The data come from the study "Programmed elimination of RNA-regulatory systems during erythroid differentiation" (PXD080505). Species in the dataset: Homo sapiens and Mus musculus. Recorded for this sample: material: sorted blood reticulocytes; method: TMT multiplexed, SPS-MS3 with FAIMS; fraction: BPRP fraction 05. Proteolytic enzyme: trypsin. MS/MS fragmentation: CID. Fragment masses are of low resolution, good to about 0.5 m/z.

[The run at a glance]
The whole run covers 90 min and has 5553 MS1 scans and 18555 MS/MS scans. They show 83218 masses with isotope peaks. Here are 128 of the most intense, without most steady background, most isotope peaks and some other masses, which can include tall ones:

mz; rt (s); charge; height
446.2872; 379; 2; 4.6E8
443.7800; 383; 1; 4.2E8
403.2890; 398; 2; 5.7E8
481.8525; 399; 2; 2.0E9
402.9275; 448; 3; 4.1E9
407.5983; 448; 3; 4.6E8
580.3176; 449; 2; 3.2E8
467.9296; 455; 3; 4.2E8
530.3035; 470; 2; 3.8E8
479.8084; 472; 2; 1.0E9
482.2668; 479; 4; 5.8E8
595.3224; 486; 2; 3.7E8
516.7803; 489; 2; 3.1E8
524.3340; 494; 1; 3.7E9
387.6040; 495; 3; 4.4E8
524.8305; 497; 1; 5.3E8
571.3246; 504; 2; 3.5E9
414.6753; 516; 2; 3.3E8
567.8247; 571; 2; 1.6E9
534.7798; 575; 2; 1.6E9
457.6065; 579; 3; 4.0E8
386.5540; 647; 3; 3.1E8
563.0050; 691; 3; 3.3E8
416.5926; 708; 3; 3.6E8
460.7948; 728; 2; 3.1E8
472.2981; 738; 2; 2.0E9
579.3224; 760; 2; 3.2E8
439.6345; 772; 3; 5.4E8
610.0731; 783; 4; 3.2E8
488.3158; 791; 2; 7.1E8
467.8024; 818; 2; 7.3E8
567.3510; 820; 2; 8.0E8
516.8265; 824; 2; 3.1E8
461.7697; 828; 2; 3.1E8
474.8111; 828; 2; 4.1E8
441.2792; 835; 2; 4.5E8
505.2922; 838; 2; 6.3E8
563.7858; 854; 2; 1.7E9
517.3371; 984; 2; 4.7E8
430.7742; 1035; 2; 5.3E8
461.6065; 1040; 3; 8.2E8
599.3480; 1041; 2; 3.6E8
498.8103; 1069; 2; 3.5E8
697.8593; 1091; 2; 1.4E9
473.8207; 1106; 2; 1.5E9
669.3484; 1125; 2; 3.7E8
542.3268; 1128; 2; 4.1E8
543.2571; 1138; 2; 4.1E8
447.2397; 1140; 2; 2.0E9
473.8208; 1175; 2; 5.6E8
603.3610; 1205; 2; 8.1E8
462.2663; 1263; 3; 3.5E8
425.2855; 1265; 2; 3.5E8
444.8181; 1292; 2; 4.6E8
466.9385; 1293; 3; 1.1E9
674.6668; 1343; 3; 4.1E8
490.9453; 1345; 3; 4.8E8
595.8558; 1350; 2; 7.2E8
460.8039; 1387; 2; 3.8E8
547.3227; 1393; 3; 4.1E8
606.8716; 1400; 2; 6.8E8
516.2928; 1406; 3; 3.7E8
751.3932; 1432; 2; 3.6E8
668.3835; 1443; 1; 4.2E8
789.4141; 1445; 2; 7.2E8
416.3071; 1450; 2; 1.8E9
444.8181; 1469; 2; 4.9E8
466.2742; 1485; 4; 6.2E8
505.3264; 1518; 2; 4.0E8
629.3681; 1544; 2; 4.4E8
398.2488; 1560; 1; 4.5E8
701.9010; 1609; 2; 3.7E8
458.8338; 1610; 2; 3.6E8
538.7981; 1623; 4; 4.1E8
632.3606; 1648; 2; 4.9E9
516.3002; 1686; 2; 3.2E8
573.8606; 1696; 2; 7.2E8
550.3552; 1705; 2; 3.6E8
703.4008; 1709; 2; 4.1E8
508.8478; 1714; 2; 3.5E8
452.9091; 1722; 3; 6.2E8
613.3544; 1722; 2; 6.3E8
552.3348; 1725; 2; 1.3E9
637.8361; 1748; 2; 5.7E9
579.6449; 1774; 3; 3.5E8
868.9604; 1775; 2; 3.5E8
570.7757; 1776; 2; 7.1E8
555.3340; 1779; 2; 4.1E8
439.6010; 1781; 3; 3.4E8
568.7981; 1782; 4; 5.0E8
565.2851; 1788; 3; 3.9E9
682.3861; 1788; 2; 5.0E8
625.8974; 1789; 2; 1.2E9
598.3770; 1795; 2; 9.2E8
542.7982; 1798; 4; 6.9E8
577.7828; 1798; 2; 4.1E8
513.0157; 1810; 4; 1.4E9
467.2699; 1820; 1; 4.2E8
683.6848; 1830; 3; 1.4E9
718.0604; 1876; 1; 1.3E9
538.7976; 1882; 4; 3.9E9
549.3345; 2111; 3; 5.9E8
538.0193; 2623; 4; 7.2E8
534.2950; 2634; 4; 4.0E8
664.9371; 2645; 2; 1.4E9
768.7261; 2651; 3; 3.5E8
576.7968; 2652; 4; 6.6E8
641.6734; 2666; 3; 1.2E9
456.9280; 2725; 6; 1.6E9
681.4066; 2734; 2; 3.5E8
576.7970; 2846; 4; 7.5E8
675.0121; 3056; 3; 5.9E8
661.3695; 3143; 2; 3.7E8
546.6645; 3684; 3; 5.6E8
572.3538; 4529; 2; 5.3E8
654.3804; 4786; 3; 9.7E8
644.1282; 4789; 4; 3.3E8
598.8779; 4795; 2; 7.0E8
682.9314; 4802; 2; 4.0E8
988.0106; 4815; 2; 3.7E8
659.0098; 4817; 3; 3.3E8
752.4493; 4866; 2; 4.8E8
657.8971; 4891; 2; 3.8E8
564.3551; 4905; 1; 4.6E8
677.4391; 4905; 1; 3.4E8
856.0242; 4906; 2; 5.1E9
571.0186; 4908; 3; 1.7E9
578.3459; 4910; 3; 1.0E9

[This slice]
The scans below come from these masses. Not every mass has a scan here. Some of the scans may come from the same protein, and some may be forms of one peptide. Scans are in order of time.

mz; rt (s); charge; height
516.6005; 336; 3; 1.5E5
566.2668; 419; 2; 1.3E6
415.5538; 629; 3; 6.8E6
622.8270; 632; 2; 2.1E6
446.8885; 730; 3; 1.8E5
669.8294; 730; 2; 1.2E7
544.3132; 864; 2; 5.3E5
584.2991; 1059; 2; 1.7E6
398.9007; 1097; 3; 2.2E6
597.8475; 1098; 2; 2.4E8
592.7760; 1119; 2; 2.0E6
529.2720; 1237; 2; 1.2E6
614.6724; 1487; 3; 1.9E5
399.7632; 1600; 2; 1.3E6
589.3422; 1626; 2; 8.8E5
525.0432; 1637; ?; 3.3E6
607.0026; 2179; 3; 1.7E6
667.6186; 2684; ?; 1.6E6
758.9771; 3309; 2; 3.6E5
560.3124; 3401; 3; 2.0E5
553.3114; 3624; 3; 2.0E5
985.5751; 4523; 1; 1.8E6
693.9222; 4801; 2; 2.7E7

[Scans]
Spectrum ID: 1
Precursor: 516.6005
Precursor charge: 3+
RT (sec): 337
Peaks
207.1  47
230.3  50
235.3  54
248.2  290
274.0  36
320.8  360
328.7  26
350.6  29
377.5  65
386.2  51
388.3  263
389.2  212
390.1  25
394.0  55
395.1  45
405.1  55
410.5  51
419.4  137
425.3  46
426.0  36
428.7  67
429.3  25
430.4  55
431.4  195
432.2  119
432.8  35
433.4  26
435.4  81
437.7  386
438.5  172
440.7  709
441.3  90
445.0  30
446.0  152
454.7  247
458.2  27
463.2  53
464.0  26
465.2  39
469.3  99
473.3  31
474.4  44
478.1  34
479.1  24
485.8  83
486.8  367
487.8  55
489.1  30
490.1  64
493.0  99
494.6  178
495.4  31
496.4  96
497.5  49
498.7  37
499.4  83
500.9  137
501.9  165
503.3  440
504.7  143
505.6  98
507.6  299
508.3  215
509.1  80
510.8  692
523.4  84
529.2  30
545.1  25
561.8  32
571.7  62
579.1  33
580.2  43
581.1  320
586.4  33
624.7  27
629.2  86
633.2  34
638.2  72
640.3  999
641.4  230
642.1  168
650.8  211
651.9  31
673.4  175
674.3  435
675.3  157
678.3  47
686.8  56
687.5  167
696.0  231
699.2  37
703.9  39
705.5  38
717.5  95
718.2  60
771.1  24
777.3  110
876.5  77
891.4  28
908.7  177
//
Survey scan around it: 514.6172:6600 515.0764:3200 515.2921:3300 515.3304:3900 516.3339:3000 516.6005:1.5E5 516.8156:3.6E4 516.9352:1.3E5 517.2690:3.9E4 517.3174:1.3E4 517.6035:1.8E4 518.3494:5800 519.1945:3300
Peptide call: [+229.1629]-AATSNPHHDNVR 99%
Source protein: Mitochondrial fission factor (Mff, Q6PCP5)
Matched peaks:
y5+ 640.3
prec-H2O+++ 510.8
y4+ 503.3
b5+ 674.3
y7++ 437.7
y5++ 320.8
b9++ 581.1
y3+ 388.3
b7++ 454.7
y5+ 13C 641.4
b7+ 908.7
b11++ 687.5
b5+ 13C 675.3
y6+ 777.3
b8++ 523.4
b3+ 473.3

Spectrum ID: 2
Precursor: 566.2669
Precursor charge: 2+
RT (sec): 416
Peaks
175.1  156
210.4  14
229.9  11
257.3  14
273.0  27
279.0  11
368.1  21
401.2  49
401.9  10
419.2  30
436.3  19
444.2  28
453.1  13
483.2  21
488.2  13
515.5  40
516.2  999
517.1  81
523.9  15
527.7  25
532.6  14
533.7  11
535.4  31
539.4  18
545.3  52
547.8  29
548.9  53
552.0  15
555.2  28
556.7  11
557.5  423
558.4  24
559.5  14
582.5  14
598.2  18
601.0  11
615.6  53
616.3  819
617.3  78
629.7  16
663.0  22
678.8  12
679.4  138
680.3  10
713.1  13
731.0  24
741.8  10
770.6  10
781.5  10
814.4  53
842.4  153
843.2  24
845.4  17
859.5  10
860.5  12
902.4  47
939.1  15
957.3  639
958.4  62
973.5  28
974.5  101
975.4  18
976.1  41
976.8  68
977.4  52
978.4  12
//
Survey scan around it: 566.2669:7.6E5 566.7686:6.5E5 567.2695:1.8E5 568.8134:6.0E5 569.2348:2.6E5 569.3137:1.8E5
Peptide call: [+229.1629]-GNDYYDR 99%
Source protein: Solute carrier family 12 member 4 (Slc12a4, Q9JIS8)
Matched peaks:
b3+ 516.2
y4+ 616.3
b6+ 957.3
prec-H2O++ 557.5
y1+ 175.1
b5+ 842.4
b4+ 679.4
b3+ 13C 517.1
y4+ 13C 617.3
b6+ 13C 958.4
a5+ 814.4
b2+ 401.2
b5+ 13C 843.2
b4+ 13C 680.3

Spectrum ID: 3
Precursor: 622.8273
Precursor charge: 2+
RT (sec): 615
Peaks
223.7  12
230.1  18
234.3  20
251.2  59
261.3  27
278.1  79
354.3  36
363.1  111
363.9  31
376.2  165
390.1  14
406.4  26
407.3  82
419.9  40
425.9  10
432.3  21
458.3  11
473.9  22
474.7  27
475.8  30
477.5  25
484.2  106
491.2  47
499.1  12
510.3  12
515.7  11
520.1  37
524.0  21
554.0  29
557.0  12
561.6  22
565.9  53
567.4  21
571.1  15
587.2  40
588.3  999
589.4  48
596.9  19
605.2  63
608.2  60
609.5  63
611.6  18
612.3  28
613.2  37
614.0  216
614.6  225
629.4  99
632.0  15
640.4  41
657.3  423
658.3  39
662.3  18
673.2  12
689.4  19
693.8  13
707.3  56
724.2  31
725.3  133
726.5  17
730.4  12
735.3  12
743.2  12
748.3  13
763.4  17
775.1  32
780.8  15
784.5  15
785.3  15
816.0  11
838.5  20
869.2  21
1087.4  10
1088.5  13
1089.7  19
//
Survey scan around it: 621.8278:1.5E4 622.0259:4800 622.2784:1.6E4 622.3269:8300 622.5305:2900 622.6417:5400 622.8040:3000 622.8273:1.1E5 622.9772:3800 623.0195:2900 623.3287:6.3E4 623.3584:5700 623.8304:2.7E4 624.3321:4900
Peptide call: NYELHPDK[+229.1629] 99%
Source protein: Cathepsin D (Ctsd, P18242)
Matched peaks:
y3+ 588.3
b5+ 657.3
prec-NH3++ 614.6
prec-H2O++ 614.0
y1+ 376.2
y4+ 725.3
y4++ 363.1
y6++ 484.2
b2+ 278.1
y4-H2O+ 707.3
y7++ 565.9
y3+ 13C 589.4
y2+ 491.2
y5++ 419.9
b5+ 13C 658.3
b4+ 520.1
b7+ 869.2
y5+ 838.5

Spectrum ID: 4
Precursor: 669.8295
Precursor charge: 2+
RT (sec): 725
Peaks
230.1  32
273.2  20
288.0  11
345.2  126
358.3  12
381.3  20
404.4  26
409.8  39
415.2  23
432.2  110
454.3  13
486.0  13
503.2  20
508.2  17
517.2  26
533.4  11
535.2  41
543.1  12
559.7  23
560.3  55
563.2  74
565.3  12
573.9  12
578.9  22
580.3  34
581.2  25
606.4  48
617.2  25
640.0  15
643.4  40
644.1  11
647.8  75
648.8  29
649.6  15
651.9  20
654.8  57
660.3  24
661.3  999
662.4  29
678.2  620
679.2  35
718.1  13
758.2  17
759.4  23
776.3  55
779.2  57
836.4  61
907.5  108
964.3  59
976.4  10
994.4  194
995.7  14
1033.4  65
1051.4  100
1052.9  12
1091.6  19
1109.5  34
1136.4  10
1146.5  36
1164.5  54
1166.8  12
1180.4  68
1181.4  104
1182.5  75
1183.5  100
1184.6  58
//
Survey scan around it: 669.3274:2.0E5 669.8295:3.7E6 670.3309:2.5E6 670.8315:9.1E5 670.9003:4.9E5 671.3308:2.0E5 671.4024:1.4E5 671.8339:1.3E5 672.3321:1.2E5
Peptide call: [+229.1629]-DSMDTGAGSIR 99%
Source protein: ATPase inhibitor, mitochondrial (Atp5if1, O35143)
Matched peaks:
b4+ 678.2
y10+ 994.4
b1+ 345.2
y4+ or b2+ 432.2
y9+ or b7+ 907.5
b9+ 1051.4
b3+ 563.2
b9-H2O+ 1033.4
b6+ 836.4
b8+ 964.3
b5+ 779.2
y6+ 560.3
y8+ 776.3
b10+ 1164.5
a3+ 535.2
y7-H2O+ 643.4
b10-H2O+ 1146.5
b4+ 13C 679.2
b4-H2O+ 660.3

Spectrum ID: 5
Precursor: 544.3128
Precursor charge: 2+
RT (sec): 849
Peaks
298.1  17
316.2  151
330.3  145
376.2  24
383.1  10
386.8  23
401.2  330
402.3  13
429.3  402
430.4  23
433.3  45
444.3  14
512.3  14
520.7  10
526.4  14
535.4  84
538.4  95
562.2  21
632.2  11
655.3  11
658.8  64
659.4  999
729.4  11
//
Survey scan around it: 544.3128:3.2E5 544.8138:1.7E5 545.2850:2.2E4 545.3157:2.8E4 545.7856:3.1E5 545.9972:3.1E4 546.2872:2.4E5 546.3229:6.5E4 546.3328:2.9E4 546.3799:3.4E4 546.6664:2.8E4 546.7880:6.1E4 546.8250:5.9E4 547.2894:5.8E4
Peptide call: LSDIPEGK[+229.1629] 99%
Source protein: Cytochrome b-c1 complex subunit Rieske, mitochondrial (Uqcrfs1, Q9CR68) (or a close relative)
Matched peaks:
y4+ 659.4
b4+ 429.3
a4+ 401.2
b3+ 316.2
y4++ 330.3
prec-H2O++ 535.4
y2+ 433.3
y1+ 376.2
y5++ 386.8
b4+ 13C 430.4
y3+ 562.2

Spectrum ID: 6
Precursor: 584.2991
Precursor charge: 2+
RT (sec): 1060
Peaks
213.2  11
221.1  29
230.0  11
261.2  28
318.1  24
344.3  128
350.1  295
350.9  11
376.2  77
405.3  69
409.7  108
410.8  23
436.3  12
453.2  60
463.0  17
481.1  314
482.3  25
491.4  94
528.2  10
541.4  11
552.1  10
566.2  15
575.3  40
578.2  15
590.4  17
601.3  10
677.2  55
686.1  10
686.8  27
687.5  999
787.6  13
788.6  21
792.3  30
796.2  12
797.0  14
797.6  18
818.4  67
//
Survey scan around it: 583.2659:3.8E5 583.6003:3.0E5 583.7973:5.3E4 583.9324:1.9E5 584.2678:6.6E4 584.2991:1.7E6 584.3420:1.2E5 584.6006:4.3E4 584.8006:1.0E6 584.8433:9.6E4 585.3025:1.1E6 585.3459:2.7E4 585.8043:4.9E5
Peptide call: YGEMPVDK[+229.1629] 99%
Source protein: Scaffold protein ILK (Ilk, O55222)
Matched peaks:
y4+ 687.5
b4+ 481.1
b3+ 350.1
y4++ 344.3
y5++ 409.7
y2+ 491.4
y1+ 376.2
y5+ 818.4
a4+ 453.2
b6+ 677.2
prec-H2O++ 575.3
b7+ 792.3
b2+ 221.1
b4+ 13C 482.3
b5+ 578.2
b3+ 13C 350.9

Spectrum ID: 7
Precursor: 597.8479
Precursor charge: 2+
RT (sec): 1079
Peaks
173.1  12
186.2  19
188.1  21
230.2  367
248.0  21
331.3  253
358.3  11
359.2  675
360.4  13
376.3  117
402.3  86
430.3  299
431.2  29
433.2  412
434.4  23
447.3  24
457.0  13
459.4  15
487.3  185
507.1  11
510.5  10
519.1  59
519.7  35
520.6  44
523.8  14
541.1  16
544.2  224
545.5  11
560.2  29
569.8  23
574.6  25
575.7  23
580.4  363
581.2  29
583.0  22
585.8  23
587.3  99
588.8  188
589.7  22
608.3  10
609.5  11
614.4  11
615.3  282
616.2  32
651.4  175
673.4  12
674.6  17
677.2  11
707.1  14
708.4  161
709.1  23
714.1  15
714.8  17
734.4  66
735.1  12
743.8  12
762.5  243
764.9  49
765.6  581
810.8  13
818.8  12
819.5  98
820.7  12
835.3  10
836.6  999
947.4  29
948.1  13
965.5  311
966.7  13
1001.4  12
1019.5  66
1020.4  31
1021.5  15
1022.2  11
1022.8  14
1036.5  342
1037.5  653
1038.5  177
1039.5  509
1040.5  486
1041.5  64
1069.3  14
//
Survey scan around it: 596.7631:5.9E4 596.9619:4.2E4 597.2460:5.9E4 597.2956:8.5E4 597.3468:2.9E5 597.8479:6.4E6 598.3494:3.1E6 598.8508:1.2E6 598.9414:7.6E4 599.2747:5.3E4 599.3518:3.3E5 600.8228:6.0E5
Peptide call: [+229.1629]-EAGGAFGK[+229.1629] 99%
Source protein: ATPase inhibitor, mitochondrial (Atp5if1, O35143)
Matched peaks:
y7+ 836.6
b1+ 359.2
y6+ 765.6
y2+ 433.2
y3+ 580.4
b2+ 430.3
b5+ 615.3
a1+ 331.3
b6+ 762.5
b4+ 544.2
prec-H2O++ 588.8
b3+ 487.3
y4+ 651.4
y5+ 708.4
y1+ 376.3
a5+ 587.3
b7+ or y7-NH3+ 819.5
a2+ 402.3
a6+ 734.4
b5+ 13C 616.2
b2+ 13C 431.2
y3+ 13C 581.2
y2+ 13C 434.4
b1+ 13C 360.4

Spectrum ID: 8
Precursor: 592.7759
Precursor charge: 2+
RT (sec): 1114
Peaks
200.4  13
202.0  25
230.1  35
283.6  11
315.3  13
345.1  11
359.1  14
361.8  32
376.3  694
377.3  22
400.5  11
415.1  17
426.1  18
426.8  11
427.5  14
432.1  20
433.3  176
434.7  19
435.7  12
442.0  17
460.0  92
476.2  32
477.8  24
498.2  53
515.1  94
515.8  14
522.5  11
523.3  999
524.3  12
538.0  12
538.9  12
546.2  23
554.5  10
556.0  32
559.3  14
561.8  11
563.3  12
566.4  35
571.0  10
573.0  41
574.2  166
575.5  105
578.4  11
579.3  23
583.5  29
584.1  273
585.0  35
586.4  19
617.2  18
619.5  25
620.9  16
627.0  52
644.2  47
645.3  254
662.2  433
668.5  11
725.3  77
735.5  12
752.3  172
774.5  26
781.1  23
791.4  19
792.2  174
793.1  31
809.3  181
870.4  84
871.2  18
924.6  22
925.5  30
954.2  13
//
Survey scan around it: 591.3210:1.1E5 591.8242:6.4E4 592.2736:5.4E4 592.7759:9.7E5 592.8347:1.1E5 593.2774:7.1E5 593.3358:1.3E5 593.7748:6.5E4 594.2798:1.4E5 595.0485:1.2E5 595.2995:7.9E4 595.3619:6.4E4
Peptide call: DDDNMAFK[+229.1629] 90%
Source protein: Monocarboxylate transporter 10 (Slc16a10, Q3U9N9)
Matched peaks:
y2+ 523.3
y1+ 376.3
b6+ 662.2
b6-NH3+ 645.3
b7+ 809.3
b7-NH3+ 792.2
b5-NH3+ 574.2
b4+ 460.0
y4+ 725.3
b6-H2O+ 644.2
b5-H2O+ 573.0
b7-NH3+ 13C 793.1
y6++ 477.8
y1+ 13C 377.3
a4+ 432.1
y2+ 13C 524.3

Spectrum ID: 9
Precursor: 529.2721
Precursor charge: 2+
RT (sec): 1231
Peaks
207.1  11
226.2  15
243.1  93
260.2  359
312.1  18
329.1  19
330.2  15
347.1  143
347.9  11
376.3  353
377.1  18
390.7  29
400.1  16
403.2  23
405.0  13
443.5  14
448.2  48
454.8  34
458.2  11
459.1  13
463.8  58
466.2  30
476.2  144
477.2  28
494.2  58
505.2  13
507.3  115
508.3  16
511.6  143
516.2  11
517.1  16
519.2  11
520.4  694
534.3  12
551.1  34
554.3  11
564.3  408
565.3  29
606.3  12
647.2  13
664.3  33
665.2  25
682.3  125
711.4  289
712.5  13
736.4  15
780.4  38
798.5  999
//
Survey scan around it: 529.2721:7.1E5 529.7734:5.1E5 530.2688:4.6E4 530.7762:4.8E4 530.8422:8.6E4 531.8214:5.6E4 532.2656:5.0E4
Peptide call: MQSFGMK[+229.1629] 99%
Source protein: D-3-phosphoglycerate dehydrogenase (Phgdh, Q61753)
Matched peaks:
y5+ 798.5
prec-H2O++ 520.4
y3+ 564.3
b2+ 260.2
y1+ 376.3
y4+ 711.4
b4-H2O+ 476.2
b3+ 347.1
b6+ 682.3
y2+ 507.3
b2-NH3+ 243.1
b4+ 494.2
y6++ 463.8
y5-H2O+ 780.4
b5+ 551.1
y6-H2O++ 454.8
b6-H2O+ 664.3
a4+ 466.2
y5-H2O++ 390.7
y3+ 13C 565.3
y1+ 13C 377.1
y2+ 13C 508.3
y4+ 13C 712.5

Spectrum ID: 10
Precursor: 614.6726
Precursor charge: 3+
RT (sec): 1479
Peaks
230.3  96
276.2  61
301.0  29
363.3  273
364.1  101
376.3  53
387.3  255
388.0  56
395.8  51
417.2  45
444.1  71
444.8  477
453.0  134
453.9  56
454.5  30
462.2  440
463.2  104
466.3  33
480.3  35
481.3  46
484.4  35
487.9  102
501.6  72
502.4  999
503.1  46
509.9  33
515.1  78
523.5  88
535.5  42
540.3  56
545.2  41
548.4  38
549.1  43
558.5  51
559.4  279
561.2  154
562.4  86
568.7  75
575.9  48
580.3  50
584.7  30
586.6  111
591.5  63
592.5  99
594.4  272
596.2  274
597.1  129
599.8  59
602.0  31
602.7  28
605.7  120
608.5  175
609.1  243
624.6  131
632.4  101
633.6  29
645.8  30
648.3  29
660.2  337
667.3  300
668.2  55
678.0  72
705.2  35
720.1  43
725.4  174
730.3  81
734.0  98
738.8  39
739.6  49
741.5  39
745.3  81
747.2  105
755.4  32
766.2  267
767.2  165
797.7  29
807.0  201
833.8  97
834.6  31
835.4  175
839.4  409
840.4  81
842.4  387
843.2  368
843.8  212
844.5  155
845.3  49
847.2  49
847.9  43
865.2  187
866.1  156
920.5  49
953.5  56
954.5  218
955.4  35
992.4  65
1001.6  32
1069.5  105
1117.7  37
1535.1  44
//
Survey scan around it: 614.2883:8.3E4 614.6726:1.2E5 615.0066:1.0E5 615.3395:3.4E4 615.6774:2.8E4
Relative to scan 8, this peptide measures about 657.46 Da heavier. The peaks in common include scan 8's y1+, y2+ and y4+. Moved by the same mass: that scan's b4+ to 1117.7 (b6+ here).
Peptide call: [+229.1629]-AK[+229.1629]DDDNMAFK[+229.1629] 99%
Source protein: Monocarboxylate transporter 10 (Slc16a10, Q3U9N9)
Matched peaks:
b5++ 502.4
b4++ 444.8
y5+ 839.4
b8++ 660.2
b6++ 559.4
y4++ 363.3
y3+ 594.4
b3++ 387.3
y6+ 954.5
y4+ 725.4
b7++ 624.6
y7+ 1069.5
b9++ 734.0
y2+ 523.5
y5+ 13C 840.4
a3+ 745.3
y1+ 376.3
y7++ 535.5
b6+ 1117.7
y6+ 13C 955.4

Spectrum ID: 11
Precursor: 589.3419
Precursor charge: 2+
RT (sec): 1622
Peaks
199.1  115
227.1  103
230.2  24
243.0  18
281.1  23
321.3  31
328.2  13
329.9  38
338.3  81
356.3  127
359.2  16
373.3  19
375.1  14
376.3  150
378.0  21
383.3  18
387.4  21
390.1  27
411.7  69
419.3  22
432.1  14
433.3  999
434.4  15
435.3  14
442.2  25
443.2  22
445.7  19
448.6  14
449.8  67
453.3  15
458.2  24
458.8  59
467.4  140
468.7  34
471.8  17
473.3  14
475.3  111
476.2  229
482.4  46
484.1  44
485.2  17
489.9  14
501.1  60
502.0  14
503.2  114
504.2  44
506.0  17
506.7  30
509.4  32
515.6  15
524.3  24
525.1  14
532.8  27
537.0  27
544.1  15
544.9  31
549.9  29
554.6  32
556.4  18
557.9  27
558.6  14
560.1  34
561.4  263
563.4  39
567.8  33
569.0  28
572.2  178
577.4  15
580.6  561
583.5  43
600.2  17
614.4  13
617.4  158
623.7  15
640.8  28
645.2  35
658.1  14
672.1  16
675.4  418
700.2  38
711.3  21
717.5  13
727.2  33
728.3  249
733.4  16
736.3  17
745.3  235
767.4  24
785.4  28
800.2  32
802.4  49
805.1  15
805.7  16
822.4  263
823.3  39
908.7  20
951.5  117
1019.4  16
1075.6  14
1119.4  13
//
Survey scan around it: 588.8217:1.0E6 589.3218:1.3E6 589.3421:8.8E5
Peptide call: LLEFNQGK[+229.1629] 99%
Source protein: Glycine--tRNA ligase (Gars1, Q9CZD3)
Matched peaks:
y2+ 433.3
prec-H2O++ 580.6
y4+ 675.4
y3+ 561.4
y5+ 822.4
b6-NH3+ 728.3
b6+ 745.3
y6++ 476.2
b5+ 617.4
y1+ 376.3
y6-H2O++ 467.4
b3+ 356.3
y6+ 951.5
a2+ 199.1
b4+ 503.2
a4+ 475.3
b2+ 227.1
y4++ or b3-H2O+ 338.3
y5++ 411.7
b7+ 802.4
b4+ 13C 504.2
y5+ 13C 823.3
b7-NH3+ 785.4
y7++ 532.8
y2+ 13C 434.4

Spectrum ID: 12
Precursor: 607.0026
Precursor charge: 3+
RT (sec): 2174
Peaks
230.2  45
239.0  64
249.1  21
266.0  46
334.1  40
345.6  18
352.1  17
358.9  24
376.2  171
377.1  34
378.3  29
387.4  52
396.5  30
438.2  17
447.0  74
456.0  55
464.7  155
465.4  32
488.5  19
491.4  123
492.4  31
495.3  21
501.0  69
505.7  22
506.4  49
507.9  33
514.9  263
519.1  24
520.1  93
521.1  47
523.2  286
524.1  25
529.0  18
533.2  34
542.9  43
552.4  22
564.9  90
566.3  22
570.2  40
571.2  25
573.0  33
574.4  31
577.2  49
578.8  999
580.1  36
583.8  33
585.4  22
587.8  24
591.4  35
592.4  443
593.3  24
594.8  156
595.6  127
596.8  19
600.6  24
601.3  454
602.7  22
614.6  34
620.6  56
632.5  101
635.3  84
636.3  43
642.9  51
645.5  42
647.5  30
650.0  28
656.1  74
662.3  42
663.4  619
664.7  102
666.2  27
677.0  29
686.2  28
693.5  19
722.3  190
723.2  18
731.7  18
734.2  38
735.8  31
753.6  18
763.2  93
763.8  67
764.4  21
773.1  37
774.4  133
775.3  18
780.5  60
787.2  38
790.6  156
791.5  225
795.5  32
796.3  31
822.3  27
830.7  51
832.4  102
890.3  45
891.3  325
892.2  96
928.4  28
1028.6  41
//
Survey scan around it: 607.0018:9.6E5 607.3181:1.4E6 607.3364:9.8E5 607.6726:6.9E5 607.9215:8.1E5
Peptide call: [+229.1629]-FAALMQHQATDK[+229.1629] 99%
Source protein: Lariat debranching enzyme (Dbr1, Q923B1)
Matched peaks:
b8++ 578.8
y4+ 663.4
prec-H2O+++ 601.3
y3+ 592.4
b6+ 891.3
b7++ 514.9
y5+ 791.5
b11++ or y11++ 722.3
y1+ 376.2
y8++ 594.8
y6++ 464.7
y5-NH3+ 774.4
y2+ or a3+ 491.4
b10++ 664.7
b4+ 632.5
b6+ 13C 892.2
b7+ 1028.6
y1+ 13C 377.1
y6+ 928.4
y3+ 13C 593.3
y5-NH3+ 13C 775.3

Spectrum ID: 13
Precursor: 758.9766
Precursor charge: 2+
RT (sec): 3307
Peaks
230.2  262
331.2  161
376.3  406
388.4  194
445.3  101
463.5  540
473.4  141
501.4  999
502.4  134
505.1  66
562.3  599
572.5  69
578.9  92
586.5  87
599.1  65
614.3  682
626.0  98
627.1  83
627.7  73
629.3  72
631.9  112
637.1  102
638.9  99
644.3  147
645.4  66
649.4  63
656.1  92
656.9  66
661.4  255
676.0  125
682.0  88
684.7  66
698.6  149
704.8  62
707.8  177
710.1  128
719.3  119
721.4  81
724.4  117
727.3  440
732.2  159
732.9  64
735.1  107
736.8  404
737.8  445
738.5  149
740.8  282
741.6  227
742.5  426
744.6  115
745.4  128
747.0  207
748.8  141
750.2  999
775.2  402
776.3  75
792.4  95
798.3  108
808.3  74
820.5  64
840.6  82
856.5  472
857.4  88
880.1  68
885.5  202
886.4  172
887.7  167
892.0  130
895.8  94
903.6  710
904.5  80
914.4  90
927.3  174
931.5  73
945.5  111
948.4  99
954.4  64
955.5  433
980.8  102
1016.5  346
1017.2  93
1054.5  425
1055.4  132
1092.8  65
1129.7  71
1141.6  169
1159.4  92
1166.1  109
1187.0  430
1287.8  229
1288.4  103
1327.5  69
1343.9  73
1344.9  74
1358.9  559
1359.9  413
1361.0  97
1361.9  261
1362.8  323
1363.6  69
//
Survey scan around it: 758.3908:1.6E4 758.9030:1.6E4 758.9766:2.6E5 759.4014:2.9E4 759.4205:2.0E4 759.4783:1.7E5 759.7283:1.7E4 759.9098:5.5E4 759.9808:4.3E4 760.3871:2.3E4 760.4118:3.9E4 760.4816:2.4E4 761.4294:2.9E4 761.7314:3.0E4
Peptide call: [+229.1629]-TGLIQNVVSK[+229.1629] 99%
Source protein: Solute carrier family 22 member 23 (Slc22a23, Q3UHH2)
Matched peaks:
b3+ 501.4
prec-H2O++ 750.2
y6+ 903.6
b4+ 614.3
y3+ 562.3
y2+ 463.5
b6+ 856.5
b7+ 955.5
y9+ 1187.0
b5+ 742.5
b8+ 1054.5
y1+ 376.3
y5+ 775.2
y7+ 1016.5
y4+ 661.4
y6-H2O+ 885.5
b2+ or y5++ 388.4
b9+ 1141.6
b1+ 331.2
a3+ 473.4
b3+ 13C 502.4
b8+ 13C 1055.4
b5-H2O+ 724.4
y2-H2O+ 445.3
b6+ 13C 857.4
a4+ 586.5
y6+ 13C 904.5
y5+ 13C 776.3
y8+ 1129.7

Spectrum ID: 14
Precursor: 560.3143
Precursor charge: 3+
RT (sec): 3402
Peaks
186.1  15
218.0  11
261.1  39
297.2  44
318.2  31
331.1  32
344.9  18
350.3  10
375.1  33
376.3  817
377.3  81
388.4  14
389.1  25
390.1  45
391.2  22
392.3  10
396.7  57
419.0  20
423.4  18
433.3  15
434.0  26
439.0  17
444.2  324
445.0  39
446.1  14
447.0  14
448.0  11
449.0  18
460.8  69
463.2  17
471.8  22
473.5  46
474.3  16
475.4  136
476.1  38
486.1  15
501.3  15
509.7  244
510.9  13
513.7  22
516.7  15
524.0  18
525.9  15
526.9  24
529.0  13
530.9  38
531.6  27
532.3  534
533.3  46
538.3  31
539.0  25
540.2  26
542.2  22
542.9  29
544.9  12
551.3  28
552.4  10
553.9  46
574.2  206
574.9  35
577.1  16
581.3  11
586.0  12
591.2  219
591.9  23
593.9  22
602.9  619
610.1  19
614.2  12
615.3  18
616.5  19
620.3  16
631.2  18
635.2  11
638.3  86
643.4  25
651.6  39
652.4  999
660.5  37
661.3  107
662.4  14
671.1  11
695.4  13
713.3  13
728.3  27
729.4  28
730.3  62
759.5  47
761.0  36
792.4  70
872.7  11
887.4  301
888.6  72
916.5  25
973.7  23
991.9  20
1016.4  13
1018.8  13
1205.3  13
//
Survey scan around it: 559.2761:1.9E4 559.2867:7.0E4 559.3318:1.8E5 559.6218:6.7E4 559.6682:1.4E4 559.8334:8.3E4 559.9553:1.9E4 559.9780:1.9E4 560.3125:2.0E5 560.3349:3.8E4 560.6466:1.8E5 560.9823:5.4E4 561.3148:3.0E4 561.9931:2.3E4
Peptide call: [+229.1629]-DVFPAQMEGVK[+229.1629] 99%
Source protein: Mitochondrial import receptor subunit TOM40B (Tomm40l, Q9CZR3)
Matched peaks:
b10++ 652.4
y1+ 376.3
b9++ 602.9
y3+ 532.3
b6++ or b2+ 444.2
b6+ 887.4
b7++ 509.7
b3+ 591.2
b8++ 574.2
y2+ 475.4
y4+ 661.3
y1+ 13C 377.3
b6+ 13C 888.6
y5+ 792.4
y6++ 460.8
y5++ 396.7
b5+ 759.5
y3+ 13C 533.3
y4++ 331.1
y4+ 13C 662.4

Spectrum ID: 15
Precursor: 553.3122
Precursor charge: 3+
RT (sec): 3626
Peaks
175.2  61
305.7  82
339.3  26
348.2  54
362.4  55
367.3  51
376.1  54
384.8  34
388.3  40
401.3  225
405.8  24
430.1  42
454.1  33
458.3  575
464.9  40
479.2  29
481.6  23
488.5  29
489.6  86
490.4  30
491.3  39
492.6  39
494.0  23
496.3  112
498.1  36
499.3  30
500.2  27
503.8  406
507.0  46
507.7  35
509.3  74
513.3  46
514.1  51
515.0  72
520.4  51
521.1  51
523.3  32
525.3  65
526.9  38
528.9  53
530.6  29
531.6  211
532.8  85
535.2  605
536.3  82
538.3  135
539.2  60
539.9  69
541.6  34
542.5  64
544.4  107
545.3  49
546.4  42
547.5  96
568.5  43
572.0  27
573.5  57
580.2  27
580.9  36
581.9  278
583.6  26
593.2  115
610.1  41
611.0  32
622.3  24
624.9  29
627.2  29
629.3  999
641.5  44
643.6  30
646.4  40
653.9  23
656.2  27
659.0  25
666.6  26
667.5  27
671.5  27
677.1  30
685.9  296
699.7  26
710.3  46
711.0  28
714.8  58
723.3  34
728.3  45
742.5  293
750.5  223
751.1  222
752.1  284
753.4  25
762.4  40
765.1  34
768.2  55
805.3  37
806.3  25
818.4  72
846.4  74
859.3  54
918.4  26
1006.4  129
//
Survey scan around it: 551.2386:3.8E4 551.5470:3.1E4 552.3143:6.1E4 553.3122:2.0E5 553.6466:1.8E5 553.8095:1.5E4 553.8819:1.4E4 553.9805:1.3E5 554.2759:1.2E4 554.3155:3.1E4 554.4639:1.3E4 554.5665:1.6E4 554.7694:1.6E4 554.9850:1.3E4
Peptide call: [+229.1629]-HENIIGINDIIR, carrying a sodium ion in place of a proton (+21.982 Da) at an undetermined site 90%
Source protein: Mitogen-activated protein kinase 1 (Mapk1, P63085)
Matched peaks:
b9++ 629.3
b7++ 503.8
b10++ 685.9
b11++ 742.5
y10++ 581.9
y3+ 401.3
y4+ 538.3
b7+ 1006.4
b3-NH3+ 593.2
b2+ 496.3
prec-H2O+++ 547.5
b3++ 305.7
y1+ 175.2
y4+ 13C 539.2
b1+ 367.3
b4+ 723.3
a1+ 339.3

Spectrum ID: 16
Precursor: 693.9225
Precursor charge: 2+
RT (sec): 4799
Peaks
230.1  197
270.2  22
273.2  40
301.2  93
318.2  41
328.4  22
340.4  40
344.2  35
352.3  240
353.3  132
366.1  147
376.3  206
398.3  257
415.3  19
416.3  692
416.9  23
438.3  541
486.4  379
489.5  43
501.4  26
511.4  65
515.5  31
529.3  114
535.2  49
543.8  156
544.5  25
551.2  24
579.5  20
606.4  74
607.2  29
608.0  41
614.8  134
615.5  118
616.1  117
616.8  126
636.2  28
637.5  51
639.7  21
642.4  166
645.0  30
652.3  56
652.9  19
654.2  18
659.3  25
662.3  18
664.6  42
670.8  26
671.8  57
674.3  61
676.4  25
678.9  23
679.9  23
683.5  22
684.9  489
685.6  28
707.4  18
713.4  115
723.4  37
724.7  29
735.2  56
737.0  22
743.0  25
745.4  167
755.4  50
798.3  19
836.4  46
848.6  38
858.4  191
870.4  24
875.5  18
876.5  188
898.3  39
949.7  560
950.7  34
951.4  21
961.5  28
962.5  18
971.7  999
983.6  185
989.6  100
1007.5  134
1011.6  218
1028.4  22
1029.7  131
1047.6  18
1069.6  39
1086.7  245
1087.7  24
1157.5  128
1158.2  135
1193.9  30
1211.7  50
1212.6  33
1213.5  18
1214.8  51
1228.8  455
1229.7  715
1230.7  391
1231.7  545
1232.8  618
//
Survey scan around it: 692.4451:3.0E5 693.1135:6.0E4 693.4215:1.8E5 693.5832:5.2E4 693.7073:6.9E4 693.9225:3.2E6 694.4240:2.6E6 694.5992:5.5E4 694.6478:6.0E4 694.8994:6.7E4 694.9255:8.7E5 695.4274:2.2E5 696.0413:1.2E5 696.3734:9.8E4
Peptide call: [+229.1629]-ADLIAYLK[+229.1629] + a sodium ion in place of a proton (+21.982 Da) (site open) 90%
Source protein: Cytochrome c, somatic (Cycs, P62897)
Matched peaks:
y6+ 949.7
b2+ 438.3
prec-H2O++ 684.9
y7+ 1086.7
b7+ 1011.6
y1+ 376.3
y7++ 543.8
b1+ 301.2
y2+ 489.5
a1+ 273.2
y6+ 13C 950.7
y7+ 13C 1087.7

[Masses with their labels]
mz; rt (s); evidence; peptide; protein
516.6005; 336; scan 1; [+229.1629]-AATSNPHHDNVR; Mff
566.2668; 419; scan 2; [+229.1629]-GNDYYDR; Slc12a4
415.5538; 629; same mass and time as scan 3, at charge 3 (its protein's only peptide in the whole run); NYELHPDK[+229.1629]; Ctsd (rests on one peptide)
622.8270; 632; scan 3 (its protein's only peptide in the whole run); NYELHPDK[+229.1629]; Ctsd (rests on one peptide)
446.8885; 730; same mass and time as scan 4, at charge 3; [+229.1629]-DSMDTGAGSIR; Atp5if1
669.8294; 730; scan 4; [+229.1629]-DSMDTGAGSIR; Atp5if1
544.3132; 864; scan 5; LSDIPEGK[+229.1629]; Uqcrfs1 (or a close relative)
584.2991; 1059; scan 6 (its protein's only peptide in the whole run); YGEMPVDK[+229.1629]; Ilk (rests on one peptide)
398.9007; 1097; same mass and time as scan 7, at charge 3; [+229.1629]-EAGGAFGK[+229.1629]; Atp5if1
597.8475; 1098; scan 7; [+229.1629]-EAGGAFGK[+229.1629]; Atp5if1
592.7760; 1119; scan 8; DDDNMAFK[+229.1629]; Slc16a10
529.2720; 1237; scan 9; MQSFGMK[+229.1629]; Phgdh
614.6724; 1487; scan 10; [+229.1629]-AK[+229.1629]DDDNMAFK[+229.1629]; Slc16a10
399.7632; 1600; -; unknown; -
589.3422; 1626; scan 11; LLEFNQGK[+229.1629]; Gars1
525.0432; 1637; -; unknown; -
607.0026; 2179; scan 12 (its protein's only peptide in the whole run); [+229.1629]-FAALMQHQATDK[+229.1629]; Dbr1 (rests on one peptide)
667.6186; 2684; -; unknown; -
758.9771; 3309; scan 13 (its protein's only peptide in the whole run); [+229.1629]-TGLIQNVVSK[+229.1629]; Slc22a23 (rests on one peptide)
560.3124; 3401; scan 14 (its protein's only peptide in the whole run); [+229.1629]-DVFPAQMEGVK[+229.1629]; Tomm40l (rests on one peptide)
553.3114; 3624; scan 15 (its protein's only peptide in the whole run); [+229.1629]-HENIIGINDIIR with a sodium ion in place of a proton (+21.982 Da); the site is not settled; Mapk1 (rests on one peptide)
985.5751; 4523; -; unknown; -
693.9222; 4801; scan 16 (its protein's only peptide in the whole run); [+229.1629]-ADLIAYLK[+229.1629] and a sodium ion in place of a proton (+21.982 Da), position not fixed by the fragments; Cycs (rests on one peptide)

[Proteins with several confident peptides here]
- Scans 4 and 7: 2 peptides of ATPase inhibitor, mitochondrial (Atp5if1, O35143). These scans cover residues 31-49 of its 106 residues.
- Scans 8 and 10: 2 peptides of Monocarboxylate transporter 10 (Slc16a10, Q3U9N9). These scans cover residues 101-110 of its 512 residues.